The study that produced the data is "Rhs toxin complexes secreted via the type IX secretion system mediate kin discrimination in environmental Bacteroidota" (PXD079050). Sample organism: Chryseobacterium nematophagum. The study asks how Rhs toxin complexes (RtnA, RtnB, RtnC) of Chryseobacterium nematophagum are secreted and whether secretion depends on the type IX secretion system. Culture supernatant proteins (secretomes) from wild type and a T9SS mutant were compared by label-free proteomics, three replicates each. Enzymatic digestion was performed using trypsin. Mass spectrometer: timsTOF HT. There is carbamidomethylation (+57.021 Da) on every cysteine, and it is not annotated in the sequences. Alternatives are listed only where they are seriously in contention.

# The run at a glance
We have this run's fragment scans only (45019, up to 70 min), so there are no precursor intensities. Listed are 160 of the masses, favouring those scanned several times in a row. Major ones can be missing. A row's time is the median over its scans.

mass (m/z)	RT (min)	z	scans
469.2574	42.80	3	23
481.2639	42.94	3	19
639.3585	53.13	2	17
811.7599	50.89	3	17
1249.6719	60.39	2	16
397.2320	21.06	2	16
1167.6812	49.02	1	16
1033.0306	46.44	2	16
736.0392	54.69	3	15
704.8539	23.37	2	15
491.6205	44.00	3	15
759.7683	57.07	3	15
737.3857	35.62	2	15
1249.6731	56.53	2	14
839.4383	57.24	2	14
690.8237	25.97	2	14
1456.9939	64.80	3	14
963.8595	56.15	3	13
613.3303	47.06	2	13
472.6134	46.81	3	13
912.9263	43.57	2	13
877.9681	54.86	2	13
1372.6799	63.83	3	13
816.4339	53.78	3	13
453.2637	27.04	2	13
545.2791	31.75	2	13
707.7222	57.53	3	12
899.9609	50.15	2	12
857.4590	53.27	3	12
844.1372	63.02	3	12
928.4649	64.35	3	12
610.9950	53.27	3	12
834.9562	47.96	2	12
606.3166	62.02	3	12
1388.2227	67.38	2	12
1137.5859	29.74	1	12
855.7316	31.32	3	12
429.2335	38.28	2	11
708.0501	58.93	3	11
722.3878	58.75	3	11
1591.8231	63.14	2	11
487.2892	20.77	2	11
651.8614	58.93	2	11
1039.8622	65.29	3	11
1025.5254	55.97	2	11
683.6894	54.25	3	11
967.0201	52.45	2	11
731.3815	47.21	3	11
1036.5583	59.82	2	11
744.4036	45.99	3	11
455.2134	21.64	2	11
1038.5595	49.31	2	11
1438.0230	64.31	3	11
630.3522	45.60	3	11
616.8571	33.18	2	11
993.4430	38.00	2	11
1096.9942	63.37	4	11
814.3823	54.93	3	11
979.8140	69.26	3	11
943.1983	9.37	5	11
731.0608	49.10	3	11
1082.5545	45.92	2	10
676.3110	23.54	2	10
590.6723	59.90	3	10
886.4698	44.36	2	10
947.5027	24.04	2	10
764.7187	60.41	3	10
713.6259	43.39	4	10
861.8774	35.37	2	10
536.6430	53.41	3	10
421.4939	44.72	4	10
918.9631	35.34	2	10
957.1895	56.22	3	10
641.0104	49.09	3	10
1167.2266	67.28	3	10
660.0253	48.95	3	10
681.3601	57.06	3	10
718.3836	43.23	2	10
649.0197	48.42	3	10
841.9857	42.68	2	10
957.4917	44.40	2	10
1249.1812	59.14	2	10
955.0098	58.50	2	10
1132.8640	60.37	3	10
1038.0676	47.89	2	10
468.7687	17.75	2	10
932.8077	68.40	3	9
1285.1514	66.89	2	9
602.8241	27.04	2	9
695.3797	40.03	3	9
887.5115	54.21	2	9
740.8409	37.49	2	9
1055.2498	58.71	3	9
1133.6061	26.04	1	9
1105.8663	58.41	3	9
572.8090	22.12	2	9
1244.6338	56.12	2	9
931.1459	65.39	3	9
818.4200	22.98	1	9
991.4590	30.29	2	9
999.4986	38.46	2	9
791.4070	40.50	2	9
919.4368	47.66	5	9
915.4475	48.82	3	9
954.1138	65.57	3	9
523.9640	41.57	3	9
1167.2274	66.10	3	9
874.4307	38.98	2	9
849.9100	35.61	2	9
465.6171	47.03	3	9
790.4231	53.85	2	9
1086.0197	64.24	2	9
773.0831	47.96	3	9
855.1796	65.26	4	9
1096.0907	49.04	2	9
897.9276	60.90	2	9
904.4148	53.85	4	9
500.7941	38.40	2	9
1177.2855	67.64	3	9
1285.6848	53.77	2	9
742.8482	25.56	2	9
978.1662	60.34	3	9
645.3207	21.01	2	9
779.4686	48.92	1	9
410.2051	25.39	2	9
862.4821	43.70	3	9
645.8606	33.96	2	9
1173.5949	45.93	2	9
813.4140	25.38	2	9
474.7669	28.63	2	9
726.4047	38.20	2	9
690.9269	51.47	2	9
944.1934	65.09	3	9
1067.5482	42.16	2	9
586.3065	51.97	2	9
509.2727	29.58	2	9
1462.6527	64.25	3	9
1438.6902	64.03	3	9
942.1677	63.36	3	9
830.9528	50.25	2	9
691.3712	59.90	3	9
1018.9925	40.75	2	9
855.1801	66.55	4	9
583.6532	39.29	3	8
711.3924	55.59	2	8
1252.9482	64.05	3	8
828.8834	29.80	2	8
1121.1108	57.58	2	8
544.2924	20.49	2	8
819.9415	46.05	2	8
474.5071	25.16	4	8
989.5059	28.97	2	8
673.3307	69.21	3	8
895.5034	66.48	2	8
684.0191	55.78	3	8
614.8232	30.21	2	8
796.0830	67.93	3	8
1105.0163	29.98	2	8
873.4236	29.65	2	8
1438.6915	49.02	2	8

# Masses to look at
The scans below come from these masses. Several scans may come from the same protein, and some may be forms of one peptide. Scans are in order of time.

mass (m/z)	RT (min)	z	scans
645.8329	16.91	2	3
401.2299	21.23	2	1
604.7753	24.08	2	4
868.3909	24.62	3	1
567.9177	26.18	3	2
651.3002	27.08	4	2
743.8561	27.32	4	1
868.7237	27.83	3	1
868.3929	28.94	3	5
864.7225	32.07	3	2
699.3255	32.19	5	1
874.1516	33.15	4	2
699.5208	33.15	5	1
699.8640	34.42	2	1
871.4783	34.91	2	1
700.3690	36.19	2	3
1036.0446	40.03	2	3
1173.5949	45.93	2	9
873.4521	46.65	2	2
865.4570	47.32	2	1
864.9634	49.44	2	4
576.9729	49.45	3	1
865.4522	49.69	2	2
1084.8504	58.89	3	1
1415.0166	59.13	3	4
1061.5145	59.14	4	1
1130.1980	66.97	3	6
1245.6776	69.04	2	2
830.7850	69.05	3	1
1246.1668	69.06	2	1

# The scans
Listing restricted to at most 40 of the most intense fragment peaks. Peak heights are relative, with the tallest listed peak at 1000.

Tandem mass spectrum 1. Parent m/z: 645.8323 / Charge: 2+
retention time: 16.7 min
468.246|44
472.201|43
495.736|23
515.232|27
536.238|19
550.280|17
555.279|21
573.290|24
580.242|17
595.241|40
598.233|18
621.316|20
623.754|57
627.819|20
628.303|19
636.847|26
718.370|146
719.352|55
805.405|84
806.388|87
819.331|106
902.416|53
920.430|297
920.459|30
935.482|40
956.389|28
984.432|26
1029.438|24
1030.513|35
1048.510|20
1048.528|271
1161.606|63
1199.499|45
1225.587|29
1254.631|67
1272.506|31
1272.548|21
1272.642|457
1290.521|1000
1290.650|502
Identified fragments:
468.246: b4-H2O
550.280: y5
555.279: b5-H2O
573.290: b5
621.316: y6
718.370: y7
805.405: y8
902.416: y9-H2O
920.430: y9
1030.513: y10-H2O
1048.528: y10
1161.606: y11
1290.650: p
Candidates, best first:
- EIKN(deam)SPANTSTK: 99%

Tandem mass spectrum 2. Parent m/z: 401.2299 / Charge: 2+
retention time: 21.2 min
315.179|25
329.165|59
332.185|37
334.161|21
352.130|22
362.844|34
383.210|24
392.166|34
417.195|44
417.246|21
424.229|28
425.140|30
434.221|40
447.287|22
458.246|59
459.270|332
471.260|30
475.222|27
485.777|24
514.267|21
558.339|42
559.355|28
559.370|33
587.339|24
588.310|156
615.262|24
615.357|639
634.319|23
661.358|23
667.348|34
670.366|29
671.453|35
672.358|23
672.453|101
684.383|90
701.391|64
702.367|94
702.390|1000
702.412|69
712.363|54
Identified fragments:
459.270: y4
558.339: y5
615.357: y6
684.383: y7-H2O
702.390: y7
Candidates, best first:
- VSGVLNGR: 99%

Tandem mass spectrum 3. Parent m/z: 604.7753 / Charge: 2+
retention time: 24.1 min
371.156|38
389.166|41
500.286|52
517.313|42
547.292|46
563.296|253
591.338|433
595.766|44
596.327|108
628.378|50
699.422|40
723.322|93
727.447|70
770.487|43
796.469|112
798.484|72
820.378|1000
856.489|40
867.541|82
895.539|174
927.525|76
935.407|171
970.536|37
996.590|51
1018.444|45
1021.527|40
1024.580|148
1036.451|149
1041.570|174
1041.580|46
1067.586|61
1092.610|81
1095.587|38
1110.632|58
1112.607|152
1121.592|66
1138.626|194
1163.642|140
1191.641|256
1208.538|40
Identified fragments:
371.156: b4-H2O
389.166: b4
563.296: y5
595.766: p-H2O++
723.322: y6
820.378: y7
935.407: y8
1018.444: y9-H2O
1036.451: y9
1208.538: p
Candidates, best first:
- TATDPCPSGFR: 99%

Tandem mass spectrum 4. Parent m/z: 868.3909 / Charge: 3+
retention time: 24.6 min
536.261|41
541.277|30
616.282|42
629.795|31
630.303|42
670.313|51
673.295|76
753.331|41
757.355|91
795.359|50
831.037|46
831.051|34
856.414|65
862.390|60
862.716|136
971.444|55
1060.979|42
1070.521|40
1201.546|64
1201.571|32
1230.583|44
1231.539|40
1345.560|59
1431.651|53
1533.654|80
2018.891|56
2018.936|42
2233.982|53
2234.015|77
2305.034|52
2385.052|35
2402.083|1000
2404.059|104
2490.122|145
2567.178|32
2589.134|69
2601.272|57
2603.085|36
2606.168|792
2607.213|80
Identified fragments:
541.277: y4
629.795: b12++
630.303: b12++ isotope
670.313: y5
673.295: y11++
757.355: y6
856.414: y7
862.390: p-H2O+++
862.716: p-NH3+++
971.444: y8
1070.521: y9
1201.546: y21++
1345.560: y11
1533.654: b14
2018.891: y17
2233.982: y19
2305.034: y20
2385.052: y21-NH3
2402.083: y21
Candidates, best first:
- NSPANTSTKDLEN(deam)CVDVSEHQEK: 95%

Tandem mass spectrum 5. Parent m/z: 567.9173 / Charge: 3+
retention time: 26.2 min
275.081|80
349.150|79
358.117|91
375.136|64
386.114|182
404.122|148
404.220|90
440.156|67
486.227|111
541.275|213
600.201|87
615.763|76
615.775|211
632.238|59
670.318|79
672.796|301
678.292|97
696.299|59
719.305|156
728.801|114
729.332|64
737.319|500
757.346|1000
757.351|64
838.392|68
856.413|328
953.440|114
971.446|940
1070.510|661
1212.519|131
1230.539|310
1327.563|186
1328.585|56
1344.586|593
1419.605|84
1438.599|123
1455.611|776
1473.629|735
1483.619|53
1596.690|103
Compared with scan 4, the neutral mass is about 901.42 Da lighter. The peaks in common include scan 4's y4, y5, y6, y7, y8 and y9. Moved by the same mass: that scan's b14 to 632.238 (b5 here).
Identified fragments:
275.081: internal NC
375.136: internal CVD
386.114: internal ENC-H2O
404.122: internal ENC
404.220: y3
486.227: y8++
541.275: y4
615.775: y10++
632.238: b5
670.318: y5
672.796: y11++
728.801: y12-NH3++
737.319: y12++
757.346: y6
838.392: y7-H2O
856.413: y7
953.440: y8-H2O
971.446: y8
1070.510: y9
1212.519: y10-H2O
1230.539: y10
1327.563: y11-NH3
1344.586: y11
1455.611: y12-H2O
1473.629: y12
Candidates, best first:
- DLENCVDVSEHQEK: 99%

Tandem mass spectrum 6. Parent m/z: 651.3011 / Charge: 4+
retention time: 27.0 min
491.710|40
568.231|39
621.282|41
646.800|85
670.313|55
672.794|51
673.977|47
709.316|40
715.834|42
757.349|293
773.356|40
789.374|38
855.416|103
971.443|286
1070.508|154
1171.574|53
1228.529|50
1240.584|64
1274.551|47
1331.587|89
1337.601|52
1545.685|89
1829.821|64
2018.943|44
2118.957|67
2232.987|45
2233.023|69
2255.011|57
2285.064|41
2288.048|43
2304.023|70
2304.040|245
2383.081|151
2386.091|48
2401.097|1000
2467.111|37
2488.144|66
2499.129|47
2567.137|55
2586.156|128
Relative to scan 4, this peptide measures about 0.98 Da lighter. Recurring here: scan 4's y5, y6, y8 and y9. Moved by the same mass, divided by the ion's charge: scan 4's y11++ to 672.794, y19 to 2232.987, y20 to 2304.040, y21 to 2401.097.
Identified fragments:
568.231: b6-NH3
621.282: b12-NH3++
646.800: p-H2O++++
670.313: y5
672.794: y11++
757.349: y6
773.356: b8
971.443: y8
1070.508: y9
1228.529: b22++
1240.584: b12-H2O
1829.821: y15
2118.957: y18
2232.987: y19
2304.040: y20
2383.081: y21-H2O
2401.097: y21
2488.144: y22
Candidates, best first:
- NSPANTSTKDLENCVDVSEHQEK: 99%

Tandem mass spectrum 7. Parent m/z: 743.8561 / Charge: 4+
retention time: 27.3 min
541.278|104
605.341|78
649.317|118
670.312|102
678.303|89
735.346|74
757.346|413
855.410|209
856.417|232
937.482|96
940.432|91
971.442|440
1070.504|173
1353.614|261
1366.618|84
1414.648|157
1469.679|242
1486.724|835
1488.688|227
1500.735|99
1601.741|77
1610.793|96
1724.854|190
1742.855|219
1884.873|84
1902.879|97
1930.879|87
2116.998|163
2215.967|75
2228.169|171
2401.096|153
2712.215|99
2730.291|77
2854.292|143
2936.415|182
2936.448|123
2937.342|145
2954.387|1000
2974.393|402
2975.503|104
Compared with scan 6, the neutral mass is about 370.22 Da heavier. Shared peaks include scan 6's y5, y6, y8, y9 and y21.
Identified fragments:
541.278: y4
670.312: y5
757.346: y6
856.417: y7
937.482: b9-H2O
971.442: y8
1070.504: y9
1610.793: b15-H2O
1724.854: b16-H2O
1742.855: b16
1884.873: b17-H2O
1902.879: b17
1930.879: y16
2116.998: b19
2215.967: y19-NH3
2401.096: y21
2712.215: y24-H2O
2730.291: y24
Candidates, best first:
- EIKNSPANTSTKDLENCVDVSEHQEK: 90%

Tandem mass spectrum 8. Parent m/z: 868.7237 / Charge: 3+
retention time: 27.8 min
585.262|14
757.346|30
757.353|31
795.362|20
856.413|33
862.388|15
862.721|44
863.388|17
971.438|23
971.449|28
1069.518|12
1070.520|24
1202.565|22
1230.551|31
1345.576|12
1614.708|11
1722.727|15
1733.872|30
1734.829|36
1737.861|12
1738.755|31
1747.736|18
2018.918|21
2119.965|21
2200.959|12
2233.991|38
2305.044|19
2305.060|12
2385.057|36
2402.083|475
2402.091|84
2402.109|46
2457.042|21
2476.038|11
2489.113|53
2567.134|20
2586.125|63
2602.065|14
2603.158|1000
Identified fragments:
585.262: b6
757.346: y6
856.413: y7
862.388: p-H2O+++
862.721: p-NH3+++
971.438: y8
1070.520: y9
1230.551: y10
1345.576: y11
1614.708: b15-H2O
1747.736: b16
2018.918: y17
2119.965: y18
2233.991: y19
2305.044: y20
2385.057: y21-NH3
2402.083: y21
2457.042: b22
2489.113: y22
2603.158: p
Candidates, best first:
- NSPANTSTKDLEN(deam)CVDVSEHQEK at M+1: 90%

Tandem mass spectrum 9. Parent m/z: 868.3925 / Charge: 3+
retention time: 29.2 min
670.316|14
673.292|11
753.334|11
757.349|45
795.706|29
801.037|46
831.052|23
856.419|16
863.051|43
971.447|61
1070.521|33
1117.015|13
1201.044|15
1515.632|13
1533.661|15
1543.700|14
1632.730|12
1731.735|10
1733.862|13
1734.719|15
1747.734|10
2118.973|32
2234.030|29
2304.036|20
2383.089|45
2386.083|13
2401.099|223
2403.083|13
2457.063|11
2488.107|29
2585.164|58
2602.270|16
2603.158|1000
Same precursor as scan 4, but 5 min later. A modification may sit on another residue here, which would move the fragments between the two sites. Recurring here: that scan's b14, y5, y6, y7, y8 and y9.
Identified fragments:
670.316: y5
673.292: b7
757.349: y6
801.037: y21+++
856.419: y7
971.447: y8
1070.521: y9
1117.015: y19++
1201.044: y21++
1515.632: b14-H2O
1533.661: b14
1632.730: b15
1747.734: b16
2118.973: y18
2304.036: y20
2383.089: y21-H2O
2401.099: y21
2457.063: b22
2488.107: y22
2603.158: p
Candidates, best first:
- N(deam)SPANTSTKDLENCVDVSEHQEK: 90%

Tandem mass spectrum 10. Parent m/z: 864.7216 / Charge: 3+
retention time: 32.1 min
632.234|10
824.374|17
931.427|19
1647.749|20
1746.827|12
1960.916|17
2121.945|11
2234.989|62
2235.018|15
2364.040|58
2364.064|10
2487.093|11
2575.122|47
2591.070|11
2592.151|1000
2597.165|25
Relative to scan 5, the neutral mass is about 890.41 Da heavier. Recurring here: that scan's b5. Moved by the same mass, divided by the ion's charge: scan 5's y6 to 1647.749 (y13 here), y7 to 1746.827 (y14 here), y8++ to 931.427 (y15++ here), y9 to 1960.916 (y16 here), y11 to 2234.989 (y18 here).
Identified fragments:
632.234: b5
824.374: y13++
931.427: y15++
1647.749: y13
1746.827: y14
1960.916: y16
2234.989: y18
2364.040: y19
2592.151: p
Candidates, best first:
- DLENCVDVSEHQEKTFDHFSR: 90%

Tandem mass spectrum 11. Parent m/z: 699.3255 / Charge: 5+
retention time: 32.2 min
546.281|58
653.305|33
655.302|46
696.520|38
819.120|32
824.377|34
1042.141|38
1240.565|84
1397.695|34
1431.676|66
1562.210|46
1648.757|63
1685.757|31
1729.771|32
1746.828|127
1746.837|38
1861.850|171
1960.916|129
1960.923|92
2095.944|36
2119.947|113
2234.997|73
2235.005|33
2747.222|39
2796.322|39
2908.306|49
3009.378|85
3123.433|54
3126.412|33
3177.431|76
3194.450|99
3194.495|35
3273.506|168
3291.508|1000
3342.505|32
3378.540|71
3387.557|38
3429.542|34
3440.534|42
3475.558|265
Against scan 6, the neutral mass is about 890.42 Da heavier. Shifted by that mass: that scan's y8 to 1861.850 (y15 here), y9 to 1960.916 (y16 here), y18 to 3009.378 (y25 here), y19 to 3123.433 (y26 here), y20 to 3194.450 (y27 here).
Identified fragments:
546.281: y4
824.377: y13++
1431.676: y11
1562.210: y26++
1746.828: y14
1861.850: y15
1960.916: y16
2234.997: y18
2908.306: y24
3009.378: y25
3123.433: y26
3177.431: y27-NH3
3194.450: y27
3273.506: y28-H2O
3291.508: y28
3378.540: y29
Candidates, best first:
- NSPANTSTKDLENCVDVSEHQEKTFDHFSR: 90%

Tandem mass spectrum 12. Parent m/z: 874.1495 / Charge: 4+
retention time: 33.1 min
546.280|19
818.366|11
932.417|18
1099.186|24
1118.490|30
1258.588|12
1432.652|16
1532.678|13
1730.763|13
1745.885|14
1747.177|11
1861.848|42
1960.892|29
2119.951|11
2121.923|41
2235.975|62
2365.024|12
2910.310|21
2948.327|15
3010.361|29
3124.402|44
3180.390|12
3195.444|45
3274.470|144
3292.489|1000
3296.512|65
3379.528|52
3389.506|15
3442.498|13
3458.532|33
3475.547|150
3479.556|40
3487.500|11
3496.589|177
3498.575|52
Against scan 11, the neutral mass is about 0.98 Da heavier. Shared peaks include that scan's y4. Moved by the same mass: scan 11's y11 to 1432.652, y18 to 2235.975, y25 to 3010.361, y26 to 3124.402, y27 to 3195.444.
Identified fragments:
546.280: y4
1118.490: y18++
1258.588: b12
1432.652: y11
1532.678: b14
1730.763: y14-NH3
2121.923: y17
2235.975: y18
2365.024: y19
2948.327: b26
3010.361: y25
3124.402: y26
3195.444: y27
3274.470: y28-H2O
3292.489: y28
3379.528: y29
Candidates, best first:
- NSPANTSTKDLENCVDVSEHQ(deam)EKTFDHFSR: 55%
- NSPANTSTKDLEN(deam)CVDVSEHQEKTFDHFSR: 20%
Localization is not certain.

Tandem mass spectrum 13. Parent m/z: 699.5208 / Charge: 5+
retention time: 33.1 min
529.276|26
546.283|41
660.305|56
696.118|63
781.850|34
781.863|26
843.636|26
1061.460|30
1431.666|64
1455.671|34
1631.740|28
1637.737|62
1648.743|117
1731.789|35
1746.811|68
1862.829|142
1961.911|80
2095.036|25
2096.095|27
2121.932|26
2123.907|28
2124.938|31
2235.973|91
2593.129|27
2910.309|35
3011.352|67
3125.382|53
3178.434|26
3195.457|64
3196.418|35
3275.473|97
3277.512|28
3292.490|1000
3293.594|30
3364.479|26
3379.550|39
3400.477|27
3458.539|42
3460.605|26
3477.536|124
Relative to scan 11, the neutral mass is about 0.98 Da heavier. Recurring here: scan 11's y4. Shifted by that mass: scan 11's y15 to 1862.829, y16 to 1961.911, y18 to 2235.973, y27 to 3195.457, y28 to 3292.490.
Identified fragments:
546.283: y4
696.118: p-NH3^5
1061.460: y17++
1631.740: b15
1637.737: y28-H2O++
1648.743: y13
1862.829: y15
1961.911: y16
2121.932: y17
2235.973: y18
2593.129: y21
3178.434: y27-NH3
3195.457: y27
3275.473: y28-NH3
3292.490: y28
3379.550: y29
Candidates, best first:
- NSPANTSTKDLENCVDVSEHQ(deam)EKTFDHFSR: 65%

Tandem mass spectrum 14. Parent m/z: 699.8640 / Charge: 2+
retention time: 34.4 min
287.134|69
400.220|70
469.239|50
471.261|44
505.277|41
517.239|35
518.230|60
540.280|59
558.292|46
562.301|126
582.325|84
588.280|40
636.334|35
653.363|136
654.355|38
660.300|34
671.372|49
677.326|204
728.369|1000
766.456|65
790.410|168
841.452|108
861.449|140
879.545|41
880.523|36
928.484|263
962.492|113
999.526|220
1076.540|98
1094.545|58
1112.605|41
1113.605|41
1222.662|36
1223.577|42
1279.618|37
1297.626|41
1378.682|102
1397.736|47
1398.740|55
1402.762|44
Identified fragments:
287.134: b3
400.220: b4
471.261: b5
518.230: y5
540.280: b6-H2O
558.292: b6
653.363: b7-H2O
671.372: b7
728.369: y7
841.452: y8
928.484: y9
999.526: y10
1112.605: y11
1113.605: y11 isotope
1222.662: y12-H2O
1398.740: p
Candidates, best first:
- TGQLASIPIGDNGR: 90%

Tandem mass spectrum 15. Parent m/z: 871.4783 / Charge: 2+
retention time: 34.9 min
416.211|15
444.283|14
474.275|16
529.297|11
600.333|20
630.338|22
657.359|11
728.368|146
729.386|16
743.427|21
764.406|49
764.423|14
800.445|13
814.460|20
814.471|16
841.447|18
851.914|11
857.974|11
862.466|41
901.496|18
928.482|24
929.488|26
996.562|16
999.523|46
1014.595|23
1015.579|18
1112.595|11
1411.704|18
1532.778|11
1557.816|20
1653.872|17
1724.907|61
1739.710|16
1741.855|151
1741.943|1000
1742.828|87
Compared with scan 14, the neutral mass is about 343.23 Da heavier. The peaks in common include scan 14's y7, y8, y9, y10 and y11. Moved by the same mass: that scan's b5 to 814.471 (b8 here), b7 to 1014.595 (b10 here).
Identified fragments:
416.211: internal KTGQ(deam)
444.283: b4
630.338: b6
728.368: y7
743.427: b7
764.406: y15++
814.471: b8
841.447: y8
862.466: p-H2O++
901.496: b9
928.482: y9
929.488: y9 isotope
996.562: b10-H2O
999.523: y10
1014.595: b10
1112.595: y11
1741.943: p
Candidates, best first:
- TIKTGQ(deam)LASIPIGDNGR: 85%

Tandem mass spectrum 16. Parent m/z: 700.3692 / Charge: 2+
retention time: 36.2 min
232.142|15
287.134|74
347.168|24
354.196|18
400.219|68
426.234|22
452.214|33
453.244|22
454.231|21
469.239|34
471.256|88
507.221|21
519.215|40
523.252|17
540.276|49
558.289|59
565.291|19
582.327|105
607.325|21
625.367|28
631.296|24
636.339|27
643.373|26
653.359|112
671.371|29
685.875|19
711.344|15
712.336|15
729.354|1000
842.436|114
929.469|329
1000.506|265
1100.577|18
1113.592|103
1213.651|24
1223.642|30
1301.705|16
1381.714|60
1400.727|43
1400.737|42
Against scan 14, this peptide measures about 1.01 Da heavier. Shared peaks include scan 14's b3, b4, b5, b6 and b7. Shifted by that mass: that scan's y11 to 1113.592.
Identified fragments:
232.142: y2
287.134: b3
347.168: y3
400.219: b4
453.244: b5-H2O
454.231: b5-NH3
471.256: b5
519.215: y5
540.276: b6-H2O
558.289: b6
643.373: a7
653.359: b7-H2O
671.371: b7
711.344: y7-H2O
729.354: y7
842.436: y8
929.469: y9
1000.506: y10
1113.592: y11
1223.642: y12-H2O
Candidates, best first:
- TGQLASIPIGDN(deam)GR: 98%

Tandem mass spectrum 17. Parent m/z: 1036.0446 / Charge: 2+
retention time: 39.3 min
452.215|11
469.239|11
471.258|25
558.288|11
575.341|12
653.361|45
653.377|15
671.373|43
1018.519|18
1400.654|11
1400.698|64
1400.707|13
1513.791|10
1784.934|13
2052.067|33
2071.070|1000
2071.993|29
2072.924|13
Relative to scan 16, this peptide measures about 671.35 Da heavier. Shared peaks include that scan's b5, b6 and b7. Shifted by that mass: that scan's y3 to 1018.519 (y9 here), y7 to 1400.698 (y13 here), y8 to 1513.791 (y14 here), y11 to 1784.934 (y17 here).
Identified fragments:
471.258: b5
558.288: b6
575.341: y5
653.361: b7-H2O
671.373: b7
1018.519: y9
1400.698: y13
1513.791: y14
1784.934: y17
2071.070: p
Candidates, best first:
- TGQLASIPIGDN(deam)GRN(deam)SIEVK: 55%
- TGQLASIPIGDN(deam)GR(cit)NSIEVK: 25%
- TGQLASIPIGDNGR(cit)N(deam)SIEVK: 5%
Localization is not certain.

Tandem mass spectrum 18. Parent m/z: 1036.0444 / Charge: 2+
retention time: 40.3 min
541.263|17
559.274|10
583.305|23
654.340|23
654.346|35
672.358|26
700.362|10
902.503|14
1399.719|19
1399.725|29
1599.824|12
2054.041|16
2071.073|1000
Identified fragments:
541.263: b6-H2O
559.274: b6
654.346: b7-H2O
672.358: b7
700.362: y13++
902.503: y8
1399.719: y13
1599.824: y15
2071.073: p
Candidates, best first:
- TGQ(deam)LASIPIGDN(deam)GRNSIEVK: 55%

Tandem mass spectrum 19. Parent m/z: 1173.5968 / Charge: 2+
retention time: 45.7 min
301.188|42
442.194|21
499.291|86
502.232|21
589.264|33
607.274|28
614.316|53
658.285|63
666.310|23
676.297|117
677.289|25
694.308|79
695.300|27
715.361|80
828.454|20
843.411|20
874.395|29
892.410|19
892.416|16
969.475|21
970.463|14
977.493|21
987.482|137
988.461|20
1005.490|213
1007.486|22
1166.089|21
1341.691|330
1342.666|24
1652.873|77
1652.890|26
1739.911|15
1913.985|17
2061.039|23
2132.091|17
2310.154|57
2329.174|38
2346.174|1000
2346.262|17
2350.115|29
Identified fragments:
301.188: y3
499.291: y5
502.232: b5-H2O
589.264: b6-H2O
607.274: b6
614.316: y6
666.310: a7
676.297: b7-H2O
694.308: b7
715.361: y7
828.454: y8
874.395: b9-H2O
892.410: b9
977.493: a10
987.482: b10-H2O
1005.490: b10
1341.691: y13
1652.873: y16
1739.911: y17
1913.985: y19
2061.039: y20
2132.091: y21
2346.174: p
Candidates, best first:
- VDAFSSSPTIPSSQ(deam)LITDPTPGK: 90%

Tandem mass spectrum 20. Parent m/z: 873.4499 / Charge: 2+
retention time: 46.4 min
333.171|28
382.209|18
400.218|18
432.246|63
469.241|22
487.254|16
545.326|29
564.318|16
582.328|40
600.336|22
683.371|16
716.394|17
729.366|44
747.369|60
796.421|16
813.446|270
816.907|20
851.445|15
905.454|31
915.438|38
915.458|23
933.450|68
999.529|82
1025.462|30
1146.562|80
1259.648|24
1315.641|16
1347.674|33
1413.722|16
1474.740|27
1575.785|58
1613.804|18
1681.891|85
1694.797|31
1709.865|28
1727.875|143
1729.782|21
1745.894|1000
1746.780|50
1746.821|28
Identified fragments:
382.209: b5-H2O
400.218: b5
432.246: y4
469.241: b6-H2O
487.254: b6
545.326: y5
582.328: b7-H2O
600.336: b7
683.371: b8-CH4SO
716.394: y7
729.366: b8-H2O
747.369: b8
796.421: y8-NH3
813.446: y8
816.907: y16++
905.454: a9
915.438: b9-H2O
933.450: b9
999.529: y9
1146.562: y10
1259.648: y11
1413.722: b14
1474.740: y14
1575.785: y15
1745.894: p
Candidates, best first:
- LGTGASLM(ox)WPGNIVQ(deam)GK: 95%

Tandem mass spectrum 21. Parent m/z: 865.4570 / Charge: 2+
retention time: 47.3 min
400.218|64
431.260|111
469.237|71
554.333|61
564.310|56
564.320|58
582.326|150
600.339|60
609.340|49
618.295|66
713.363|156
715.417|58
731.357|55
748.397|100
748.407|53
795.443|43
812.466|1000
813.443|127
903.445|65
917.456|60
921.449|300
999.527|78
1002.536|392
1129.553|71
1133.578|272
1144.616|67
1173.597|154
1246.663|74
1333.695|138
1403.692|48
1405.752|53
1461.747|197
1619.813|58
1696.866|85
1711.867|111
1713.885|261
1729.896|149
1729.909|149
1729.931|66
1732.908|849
Identified fragments:
400.218: b5
431.260: y4
469.237: b6-H2O
582.326: b7-H2O
600.339: b7
609.340: internal PGNIVQ
713.363: b8-H2O
715.417: y7
795.443: y8-NH3
812.466: y8
917.456: b9
Candidates, best first:
- LGTGASLMWPGNIVQGK at M+1: 50%
- LGTGASLMWPGN(deam)IVQGK: 30%
Deamidation and a 13C precursor both add about 1 Da.

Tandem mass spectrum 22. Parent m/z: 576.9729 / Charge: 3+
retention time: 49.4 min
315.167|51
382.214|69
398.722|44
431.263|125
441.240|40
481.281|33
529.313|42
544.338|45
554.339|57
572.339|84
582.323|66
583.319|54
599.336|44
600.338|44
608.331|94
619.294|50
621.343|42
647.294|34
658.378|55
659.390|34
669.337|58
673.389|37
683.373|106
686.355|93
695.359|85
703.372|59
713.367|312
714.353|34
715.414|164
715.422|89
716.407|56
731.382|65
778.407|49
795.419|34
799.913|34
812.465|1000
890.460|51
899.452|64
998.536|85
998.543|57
Identified fragments:
315.167: y3-NH3
382.214: b5-H2O
431.263: y4
481.281: internal PGNIV
544.338: y5
572.339: a7
582.323: b7-H2O
600.338: b7
713.367: b8-H2O
715.414: y7
731.382: b8
799.913: y16-NH3++
812.465: y8
899.452: b9-H2O
998.543: y9
Candidates, best first:
- LGTGASLMWPGNIVQGK: 90%

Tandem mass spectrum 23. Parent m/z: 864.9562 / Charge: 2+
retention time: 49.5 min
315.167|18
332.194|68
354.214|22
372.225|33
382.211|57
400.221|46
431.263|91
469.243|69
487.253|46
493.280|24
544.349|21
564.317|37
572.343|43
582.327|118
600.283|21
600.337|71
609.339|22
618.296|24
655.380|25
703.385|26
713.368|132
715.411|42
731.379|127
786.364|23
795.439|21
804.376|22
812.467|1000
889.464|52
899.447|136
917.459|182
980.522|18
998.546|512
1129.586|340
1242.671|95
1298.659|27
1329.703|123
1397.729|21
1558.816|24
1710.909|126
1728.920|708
Same neutral mass as scan 22, in a different charge state and at about the same time. Shared peaks include that scan's b7, b8, y4, y5, y7, y8 and y9.
Identified fragments:
315.167: y3-NH3
332.194: y3
372.225: a5
382.211: b5-H2O
400.221: b5
431.263: y4
469.243: b6-H2O
487.253: b6
544.349: y5
572.343: a7
582.327: b7-H2O
600.337: b7
609.339: internal PGNIVQ
703.385: a8
713.368: b8-H2O
715.411: y7
731.379: b8
795.439: y8-NH3
812.467: y8
889.464: a9
899.447: b9-H2O
917.459: b9
998.546: y9
1129.586: y10
1242.671: y11
1298.659: b13
1329.703: y12
1397.729: b14
1558.816: y15
1728.920: p
Candidates, best first:
- LGTGASLMWPGNIVQGK: 99%

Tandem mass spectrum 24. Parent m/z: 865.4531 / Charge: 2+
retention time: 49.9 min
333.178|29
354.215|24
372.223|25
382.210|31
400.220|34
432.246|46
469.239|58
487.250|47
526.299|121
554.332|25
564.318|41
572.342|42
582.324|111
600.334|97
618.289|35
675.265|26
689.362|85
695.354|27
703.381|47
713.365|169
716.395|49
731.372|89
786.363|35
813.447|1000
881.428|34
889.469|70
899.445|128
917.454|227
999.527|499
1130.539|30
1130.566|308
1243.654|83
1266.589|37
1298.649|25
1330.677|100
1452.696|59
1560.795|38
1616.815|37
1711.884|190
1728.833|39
Against scan 23, this peptide measures about 0.99 Da heavier. Recurring here: that scan's b5, b6, b7, b8, b9 and b13. Moved by the same mass: scan 23's y4 to 432.246, y7 to 716.395, y8 to 813.447, y9 to 999.527, y10 to 1130.566.
Identified fragments:
333.178: y3
372.223: a5
382.210: b5-H2O
400.220: b5
432.246: y4
469.239: b6-H2O
487.250: b6
572.342: a7
582.324: b7-H2O
600.334: b7
703.381: a8
713.365: b8-H2O
716.395: y7
731.372: b8
813.447: y8
899.445: b9-H2O
917.454: b9
999.527: y9
1130.566: y10
1243.654: y11
1298.649: b13
1330.677: y12
1616.815: y16
Candidates, best first:
- LGTGASLMWPGNIVQ(deam)GK: 95%

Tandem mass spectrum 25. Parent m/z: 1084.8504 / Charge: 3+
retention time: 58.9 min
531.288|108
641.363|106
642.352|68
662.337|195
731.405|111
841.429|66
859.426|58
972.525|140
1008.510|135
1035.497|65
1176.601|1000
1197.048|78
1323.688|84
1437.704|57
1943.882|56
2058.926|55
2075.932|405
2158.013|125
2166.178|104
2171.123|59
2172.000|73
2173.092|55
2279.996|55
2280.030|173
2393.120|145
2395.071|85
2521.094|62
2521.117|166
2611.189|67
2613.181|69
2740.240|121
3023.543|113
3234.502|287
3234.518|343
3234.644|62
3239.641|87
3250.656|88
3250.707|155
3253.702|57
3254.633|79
Identified fragments:
531.288: y4
641.363: b6
662.337: y11++
731.405: y6
841.429: b8-H2O
859.426: b8
972.525: b9
1008.510: y8
1176.601: y10
1197.048: y21++
1323.688: y11
1437.704: y12
1943.882: y17-NH3
2058.926: b19-NH3
2075.932: b19
2280.030: y20
2393.120: y21
2521.117: b23
2611.189: y23
Candidates, best first:
- VQTALQSMLN(deam)GFYDSGTNFPANYSIDIQR at M+1: 90%

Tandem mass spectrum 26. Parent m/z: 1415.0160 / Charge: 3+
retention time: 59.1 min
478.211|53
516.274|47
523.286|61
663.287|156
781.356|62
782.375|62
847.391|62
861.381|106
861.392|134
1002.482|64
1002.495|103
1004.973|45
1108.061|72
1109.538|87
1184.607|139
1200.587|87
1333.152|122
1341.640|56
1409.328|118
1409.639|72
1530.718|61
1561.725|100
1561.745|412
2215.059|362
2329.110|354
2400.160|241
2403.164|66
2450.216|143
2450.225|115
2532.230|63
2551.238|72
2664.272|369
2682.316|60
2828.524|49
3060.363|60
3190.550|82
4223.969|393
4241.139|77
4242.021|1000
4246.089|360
Identified fragments:
478.211: b3
516.274: y5
523.286: internal PNPIT
663.287: b5
861.392: b7
1002.482: y18++
1184.607: b10
1200.587: y22++
1409.328: p-NH3+++
1561.745: y14
2215.059: y20
2329.110: y21
2400.160: y22
2450.216: b22
2551.238: b23
2664.272: b24-H2O
2682.316: b24
Candidates, best first:
- YQWGQPTPLITQSDDIANPNPITMPLYNGNNSWNSPAK: 90%

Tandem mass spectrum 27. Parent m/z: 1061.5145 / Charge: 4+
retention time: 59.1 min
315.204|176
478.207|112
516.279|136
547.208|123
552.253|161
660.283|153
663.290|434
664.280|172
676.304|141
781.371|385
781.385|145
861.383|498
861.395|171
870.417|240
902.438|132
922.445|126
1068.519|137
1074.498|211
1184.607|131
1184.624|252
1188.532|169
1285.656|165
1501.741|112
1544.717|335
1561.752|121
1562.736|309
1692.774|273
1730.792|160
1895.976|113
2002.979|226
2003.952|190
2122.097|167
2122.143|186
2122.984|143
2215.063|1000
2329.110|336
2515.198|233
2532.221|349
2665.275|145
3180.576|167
The same neutral mass as scan 26, in a different charge state and at about the same time. Recurring here: scan 26's b3, b5, b7, b10, y5, y14, y20 and y21.
Identified fragments:
315.204: y3
478.207: b3
516.279: y5
663.290: b5
676.304: y12++
781.371: y14++
861.383: b7
1074.498: y10
1184.607: b10
1188.532: y11
1285.656: b11
1544.717: y14-NH3
1561.752: y14
1692.774: y15
1730.792: b15
2003.952: y18
2215.063: y20
2329.110: y21
2665.275: b24-NH3
Candidates, best first:
- YQWGQPTPLITQSDDIANPNPITMPLYNGNNSWNSPAK: 90%

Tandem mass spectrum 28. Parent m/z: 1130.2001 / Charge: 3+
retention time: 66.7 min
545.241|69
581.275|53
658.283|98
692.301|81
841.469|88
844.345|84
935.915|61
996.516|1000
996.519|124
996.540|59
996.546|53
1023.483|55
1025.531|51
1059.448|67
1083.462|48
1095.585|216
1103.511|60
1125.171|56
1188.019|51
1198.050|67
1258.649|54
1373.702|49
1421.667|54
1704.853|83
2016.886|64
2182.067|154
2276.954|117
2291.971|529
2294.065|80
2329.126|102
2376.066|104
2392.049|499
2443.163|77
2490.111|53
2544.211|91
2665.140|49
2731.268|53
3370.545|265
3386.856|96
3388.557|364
Identified fragments: none
Candidates, best first: unidentified
Part of the spectrum fits: ETQNANWTNFYSNIQGFNYVPGYEYVLR [z=3] - b6 658.283, y8 996.516, b9 1059.448, y9 1095.585, y10 1258.649, y18 2182.067, y19 2329.126, b20 2392.049, y20 2443.163, y21 2544.211

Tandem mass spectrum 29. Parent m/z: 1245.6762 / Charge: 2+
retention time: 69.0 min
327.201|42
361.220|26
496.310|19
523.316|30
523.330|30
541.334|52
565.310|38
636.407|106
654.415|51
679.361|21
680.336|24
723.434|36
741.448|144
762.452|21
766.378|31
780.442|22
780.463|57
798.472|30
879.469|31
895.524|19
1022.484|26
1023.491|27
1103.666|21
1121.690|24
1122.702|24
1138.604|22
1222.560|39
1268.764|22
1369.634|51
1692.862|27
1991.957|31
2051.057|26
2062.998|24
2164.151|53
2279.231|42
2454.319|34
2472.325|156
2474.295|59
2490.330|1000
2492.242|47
Identified fragments:
327.201: b3
361.220: y3
523.330: b5-H2O
541.334: b5
565.310: y5
636.407: b6-H2O
654.415: b6
679.361: y6
723.434: b7-H2O
741.448: b7
766.378: y7
780.463: b8-H2O
798.472: b8
879.469: y8
895.524: b9
1103.666: b11-H2O
1121.690: b11
1122.702: b11 isotope
1222.560: y12
1268.764: b12
1369.634: y13
1692.862: y16
2051.057: y20
2164.151: y21
2490.330: p
Candidates, best first:
- NVLLTLSGPLLFNGGDLSNGFSVR: 99%

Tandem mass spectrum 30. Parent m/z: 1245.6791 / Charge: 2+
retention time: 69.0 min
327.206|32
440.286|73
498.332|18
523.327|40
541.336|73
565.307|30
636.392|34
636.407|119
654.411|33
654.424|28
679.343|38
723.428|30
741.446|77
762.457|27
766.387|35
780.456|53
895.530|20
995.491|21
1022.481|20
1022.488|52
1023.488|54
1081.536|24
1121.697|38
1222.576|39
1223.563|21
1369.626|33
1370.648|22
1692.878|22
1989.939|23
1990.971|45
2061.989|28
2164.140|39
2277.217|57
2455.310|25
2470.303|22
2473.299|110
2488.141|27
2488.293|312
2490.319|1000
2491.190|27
The same precursor as scan 29 and at about the same time. Recurring here: that scan's b9, b11, y5, y7, y12, y13, y16 and y21.
Identified fragments:
327.206: b3
440.286: b4
523.327: b5-H2O
541.336: b5
565.307: y5
636.407: b6-H2O
654.424: b6
679.343: y6
723.428: b7-H2O
741.446: b7
766.387: y7
780.456: b8-H2O
895.530: b9
1121.697: b11
1222.576: y12
1369.626: y13
1692.878: y16
2164.140: y21
2277.217: y22
Candidates, best first:
- NVLLTLSGPLLFNGGDLSNGFSVR: 99%

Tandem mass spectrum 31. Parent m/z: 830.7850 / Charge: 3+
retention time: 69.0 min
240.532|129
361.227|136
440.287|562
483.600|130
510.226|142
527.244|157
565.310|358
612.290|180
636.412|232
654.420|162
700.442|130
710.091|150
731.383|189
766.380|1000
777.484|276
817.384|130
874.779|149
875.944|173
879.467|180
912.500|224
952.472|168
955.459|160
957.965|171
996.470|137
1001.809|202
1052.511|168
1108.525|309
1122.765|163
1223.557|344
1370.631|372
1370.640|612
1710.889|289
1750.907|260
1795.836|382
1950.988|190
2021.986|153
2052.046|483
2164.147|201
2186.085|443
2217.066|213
The same neutral mass as scan 29, at another charge and at about the same time. The peaks in common include scan 29's b6, y5, y7, y8 and y21.
Identified fragments:
440.287: b4
565.310: y5
636.412: b6-H2O
654.420: b6
766.380: y7
879.467: y8
2164.147: y21
Candidates, best first:
- NVLLTLSGPLLFNGGDLSNGFSVR: 90%

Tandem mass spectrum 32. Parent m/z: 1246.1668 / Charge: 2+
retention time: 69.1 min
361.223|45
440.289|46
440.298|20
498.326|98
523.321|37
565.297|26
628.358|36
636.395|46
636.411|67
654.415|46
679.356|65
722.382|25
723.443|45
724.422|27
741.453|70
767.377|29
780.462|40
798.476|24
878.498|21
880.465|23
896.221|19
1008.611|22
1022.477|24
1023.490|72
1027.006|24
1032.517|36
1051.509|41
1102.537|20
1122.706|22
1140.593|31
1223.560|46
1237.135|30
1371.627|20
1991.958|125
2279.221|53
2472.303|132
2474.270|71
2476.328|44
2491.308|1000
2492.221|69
Identified fragments:
361.223: y3
440.289: b4
523.321: b5-H2O
636.411: b6-H2O
654.415: b6
679.356: y6
723.443: b7-H2O
724.422: b7-NH3
741.453: b7
780.462: b8-H2O
798.476: b8
878.498: b9-NH3
1008.611: b10
1051.509: y10
1223.560: y12
Candidates, best first:
- NVLLTLSGPLLFN(deam)GGDLSNGFSVR: 20%
- NVLLTLSGPLLFNGGDLSN(deam)GFSVR: 15%
Localization is not certain.

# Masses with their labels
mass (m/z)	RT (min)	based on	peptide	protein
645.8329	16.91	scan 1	EIKN(deam)SPANTSTK	Thiol-activated cytolysin (A0A3M7LGC3)
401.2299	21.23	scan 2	VSGVLNGR	Fibrobacter succinogenes major paralogous domain-containing protein (A0A3M7LC58)
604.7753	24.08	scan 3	TATDPCPSGFR	Fibrobacter succinogenes major paralogous domain-containing protein (A0A3M7LC58)
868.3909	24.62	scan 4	NSPANTSTKDLEN(deam)CVDVSEHQEK	Thiol-activated cytolysin (A0A3M7LGC3)
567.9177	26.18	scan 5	DLENCVDVSEHQEK	Thiol-activated cytolysin (A0A3M7LGC3)
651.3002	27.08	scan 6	NSPANTSTKDLENCVDVSEHQEK	Thiol-activated cytolysin (A0A3M7LGC3)
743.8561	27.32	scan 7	EIKNSPANTSTKDLENCVDVSEHQEK	Thiol-activated cytolysin (A0A3M7LGC3)
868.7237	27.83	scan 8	NSPANTSTKDLEN(deam)CVDVSEHQEK at M+1	Thiol-activated cytolysin (A0A3M7LGC3)
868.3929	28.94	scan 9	N(deam)SPANTSTKDLENCVDVSEHQEK	Thiol-activated cytolysin (A0A3M7LGC3)
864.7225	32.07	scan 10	DLENCVDVSEHQEKTFDHFSR	Thiol-activated cytolysin (A0A3M7LGC3)
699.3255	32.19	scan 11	NSPANTSTKDLENCVDVSEHQEKTFDHFSR	Thiol-activated cytolysin (A0A3M7LGC3)
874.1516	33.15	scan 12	NSPANTSTKDLENCVDVSEHQ(deam)EKTFDHFSR (uncertain)	Thiol-activated cytolysin (A0A3M7LGC3), if the peptide is right
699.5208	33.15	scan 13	NSPANTSTKDLENCVDVSEHQ(deam)EKTFDHFSR (uncertain)	Thiol-activated cytolysin (A0A3M7LGC3), if the peptide is right
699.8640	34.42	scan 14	TGQLASIPIGDNGR	Thiol-activated cytolysin (A0A3M7LGC3)
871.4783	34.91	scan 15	TIKTGQ(deam)LASIPIGDNGR	Thiol-activated cytolysin (A0A3M7LGC3)
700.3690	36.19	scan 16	TGQLASIPIGDN(deam)GR	Thiol-activated cytolysin (A0A3M7LGC3)
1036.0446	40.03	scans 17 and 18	TGQ(deam)LASIPIGDN(deam)GRNSIEVK (uncertain)	Thiol-activated cytolysin (A0A3M7LGC3), if the peptide is right
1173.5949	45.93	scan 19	VDAFSSSPTIPSSQ(deam)LITDPTPGK	Thiol-activated cytolysin (A0A3M7LGC3)
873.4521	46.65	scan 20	LGTGASLM(ox)WPGNIVQ(deam)GK	Thiol-activated cytolysin (A0A3M7LGC3)
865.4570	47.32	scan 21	LGTGASLMWPGNIVQGK at M+1 (only a guess)	Thiol-activated cytolysin (A0A3M7LGC3), if the peptide is right
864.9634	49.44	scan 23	LGTGASLMWPGNIVQGK	Thiol-activated cytolysin (A0A3M7LGC3)
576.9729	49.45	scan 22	LGTGASLMWPGNIVQGK	Thiol-activated cytolysin (A0A3M7LGC3)
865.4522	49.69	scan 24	LGTGASLMWPGNIVQ(deam)GK	Thiol-activated cytolysin (A0A3M7LGC3)
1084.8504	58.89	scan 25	VQTALQSMLN(deam)GFYDSGTNFPANYSIDIQR at M+1	Thiol-activated cytolysin (A0A3M7LGC3)
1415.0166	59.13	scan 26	YQWGQPTPLITQSDDIANPNPITMPLYNGNNSWNSPAK	Fibrobacter succinogenes major paralogous domain-containing protein (A0A3M7LC58)
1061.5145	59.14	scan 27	YQWGQPTPLITQSDDIANPNPITMPLYNGNNSWNSPAK	Fibrobacter succinogenes major paralogous domain-containing protein (A0A3M7LC58)
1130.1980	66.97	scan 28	unknown	-
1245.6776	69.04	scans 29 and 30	NVLLTLSGPLLFNGGDLSNGFSVR	Fibrobacter succinogenes major paralogous domain-containing protein (A0A3M7LC58)
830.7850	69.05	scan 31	NVLLTLSGPLLFNGGDLSNGFSVR	Fibrobacter succinogenes major paralogous domain-containing protein (A0A3M7LC58)
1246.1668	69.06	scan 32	NVLLTLSGPLLFN(deam)GGDLSNGFSVR (only a guess)	Fibrobacter succinogenes major paralogous domain-containing protein (A0A3M7LC58), if the peptide is right

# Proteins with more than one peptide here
- Scans 1, 4, 5, 6, 7, 8, 9, 10, 11, 14, 15, 16, 17, 19, 20, 22, 23, 24 and 25: 12 peptides of Thiol-activated cytolysin (D1632_04110, A0A3M7LGC3). These scans cover residues 51-175 of its 535 residues. Scans 12, 13, 18 and 21 may belong here too.
- Scans 2, 3, 26, 27, 29, 30 and 31: 4 peptides of Fibrobacter succinogenes major paralogous domain-containing protein (D1632_15975, A0A3M7LC58). These scans cover residues 401-449, 503-510 and 527-550 of its 554 residues. Scan 32 may belong here too.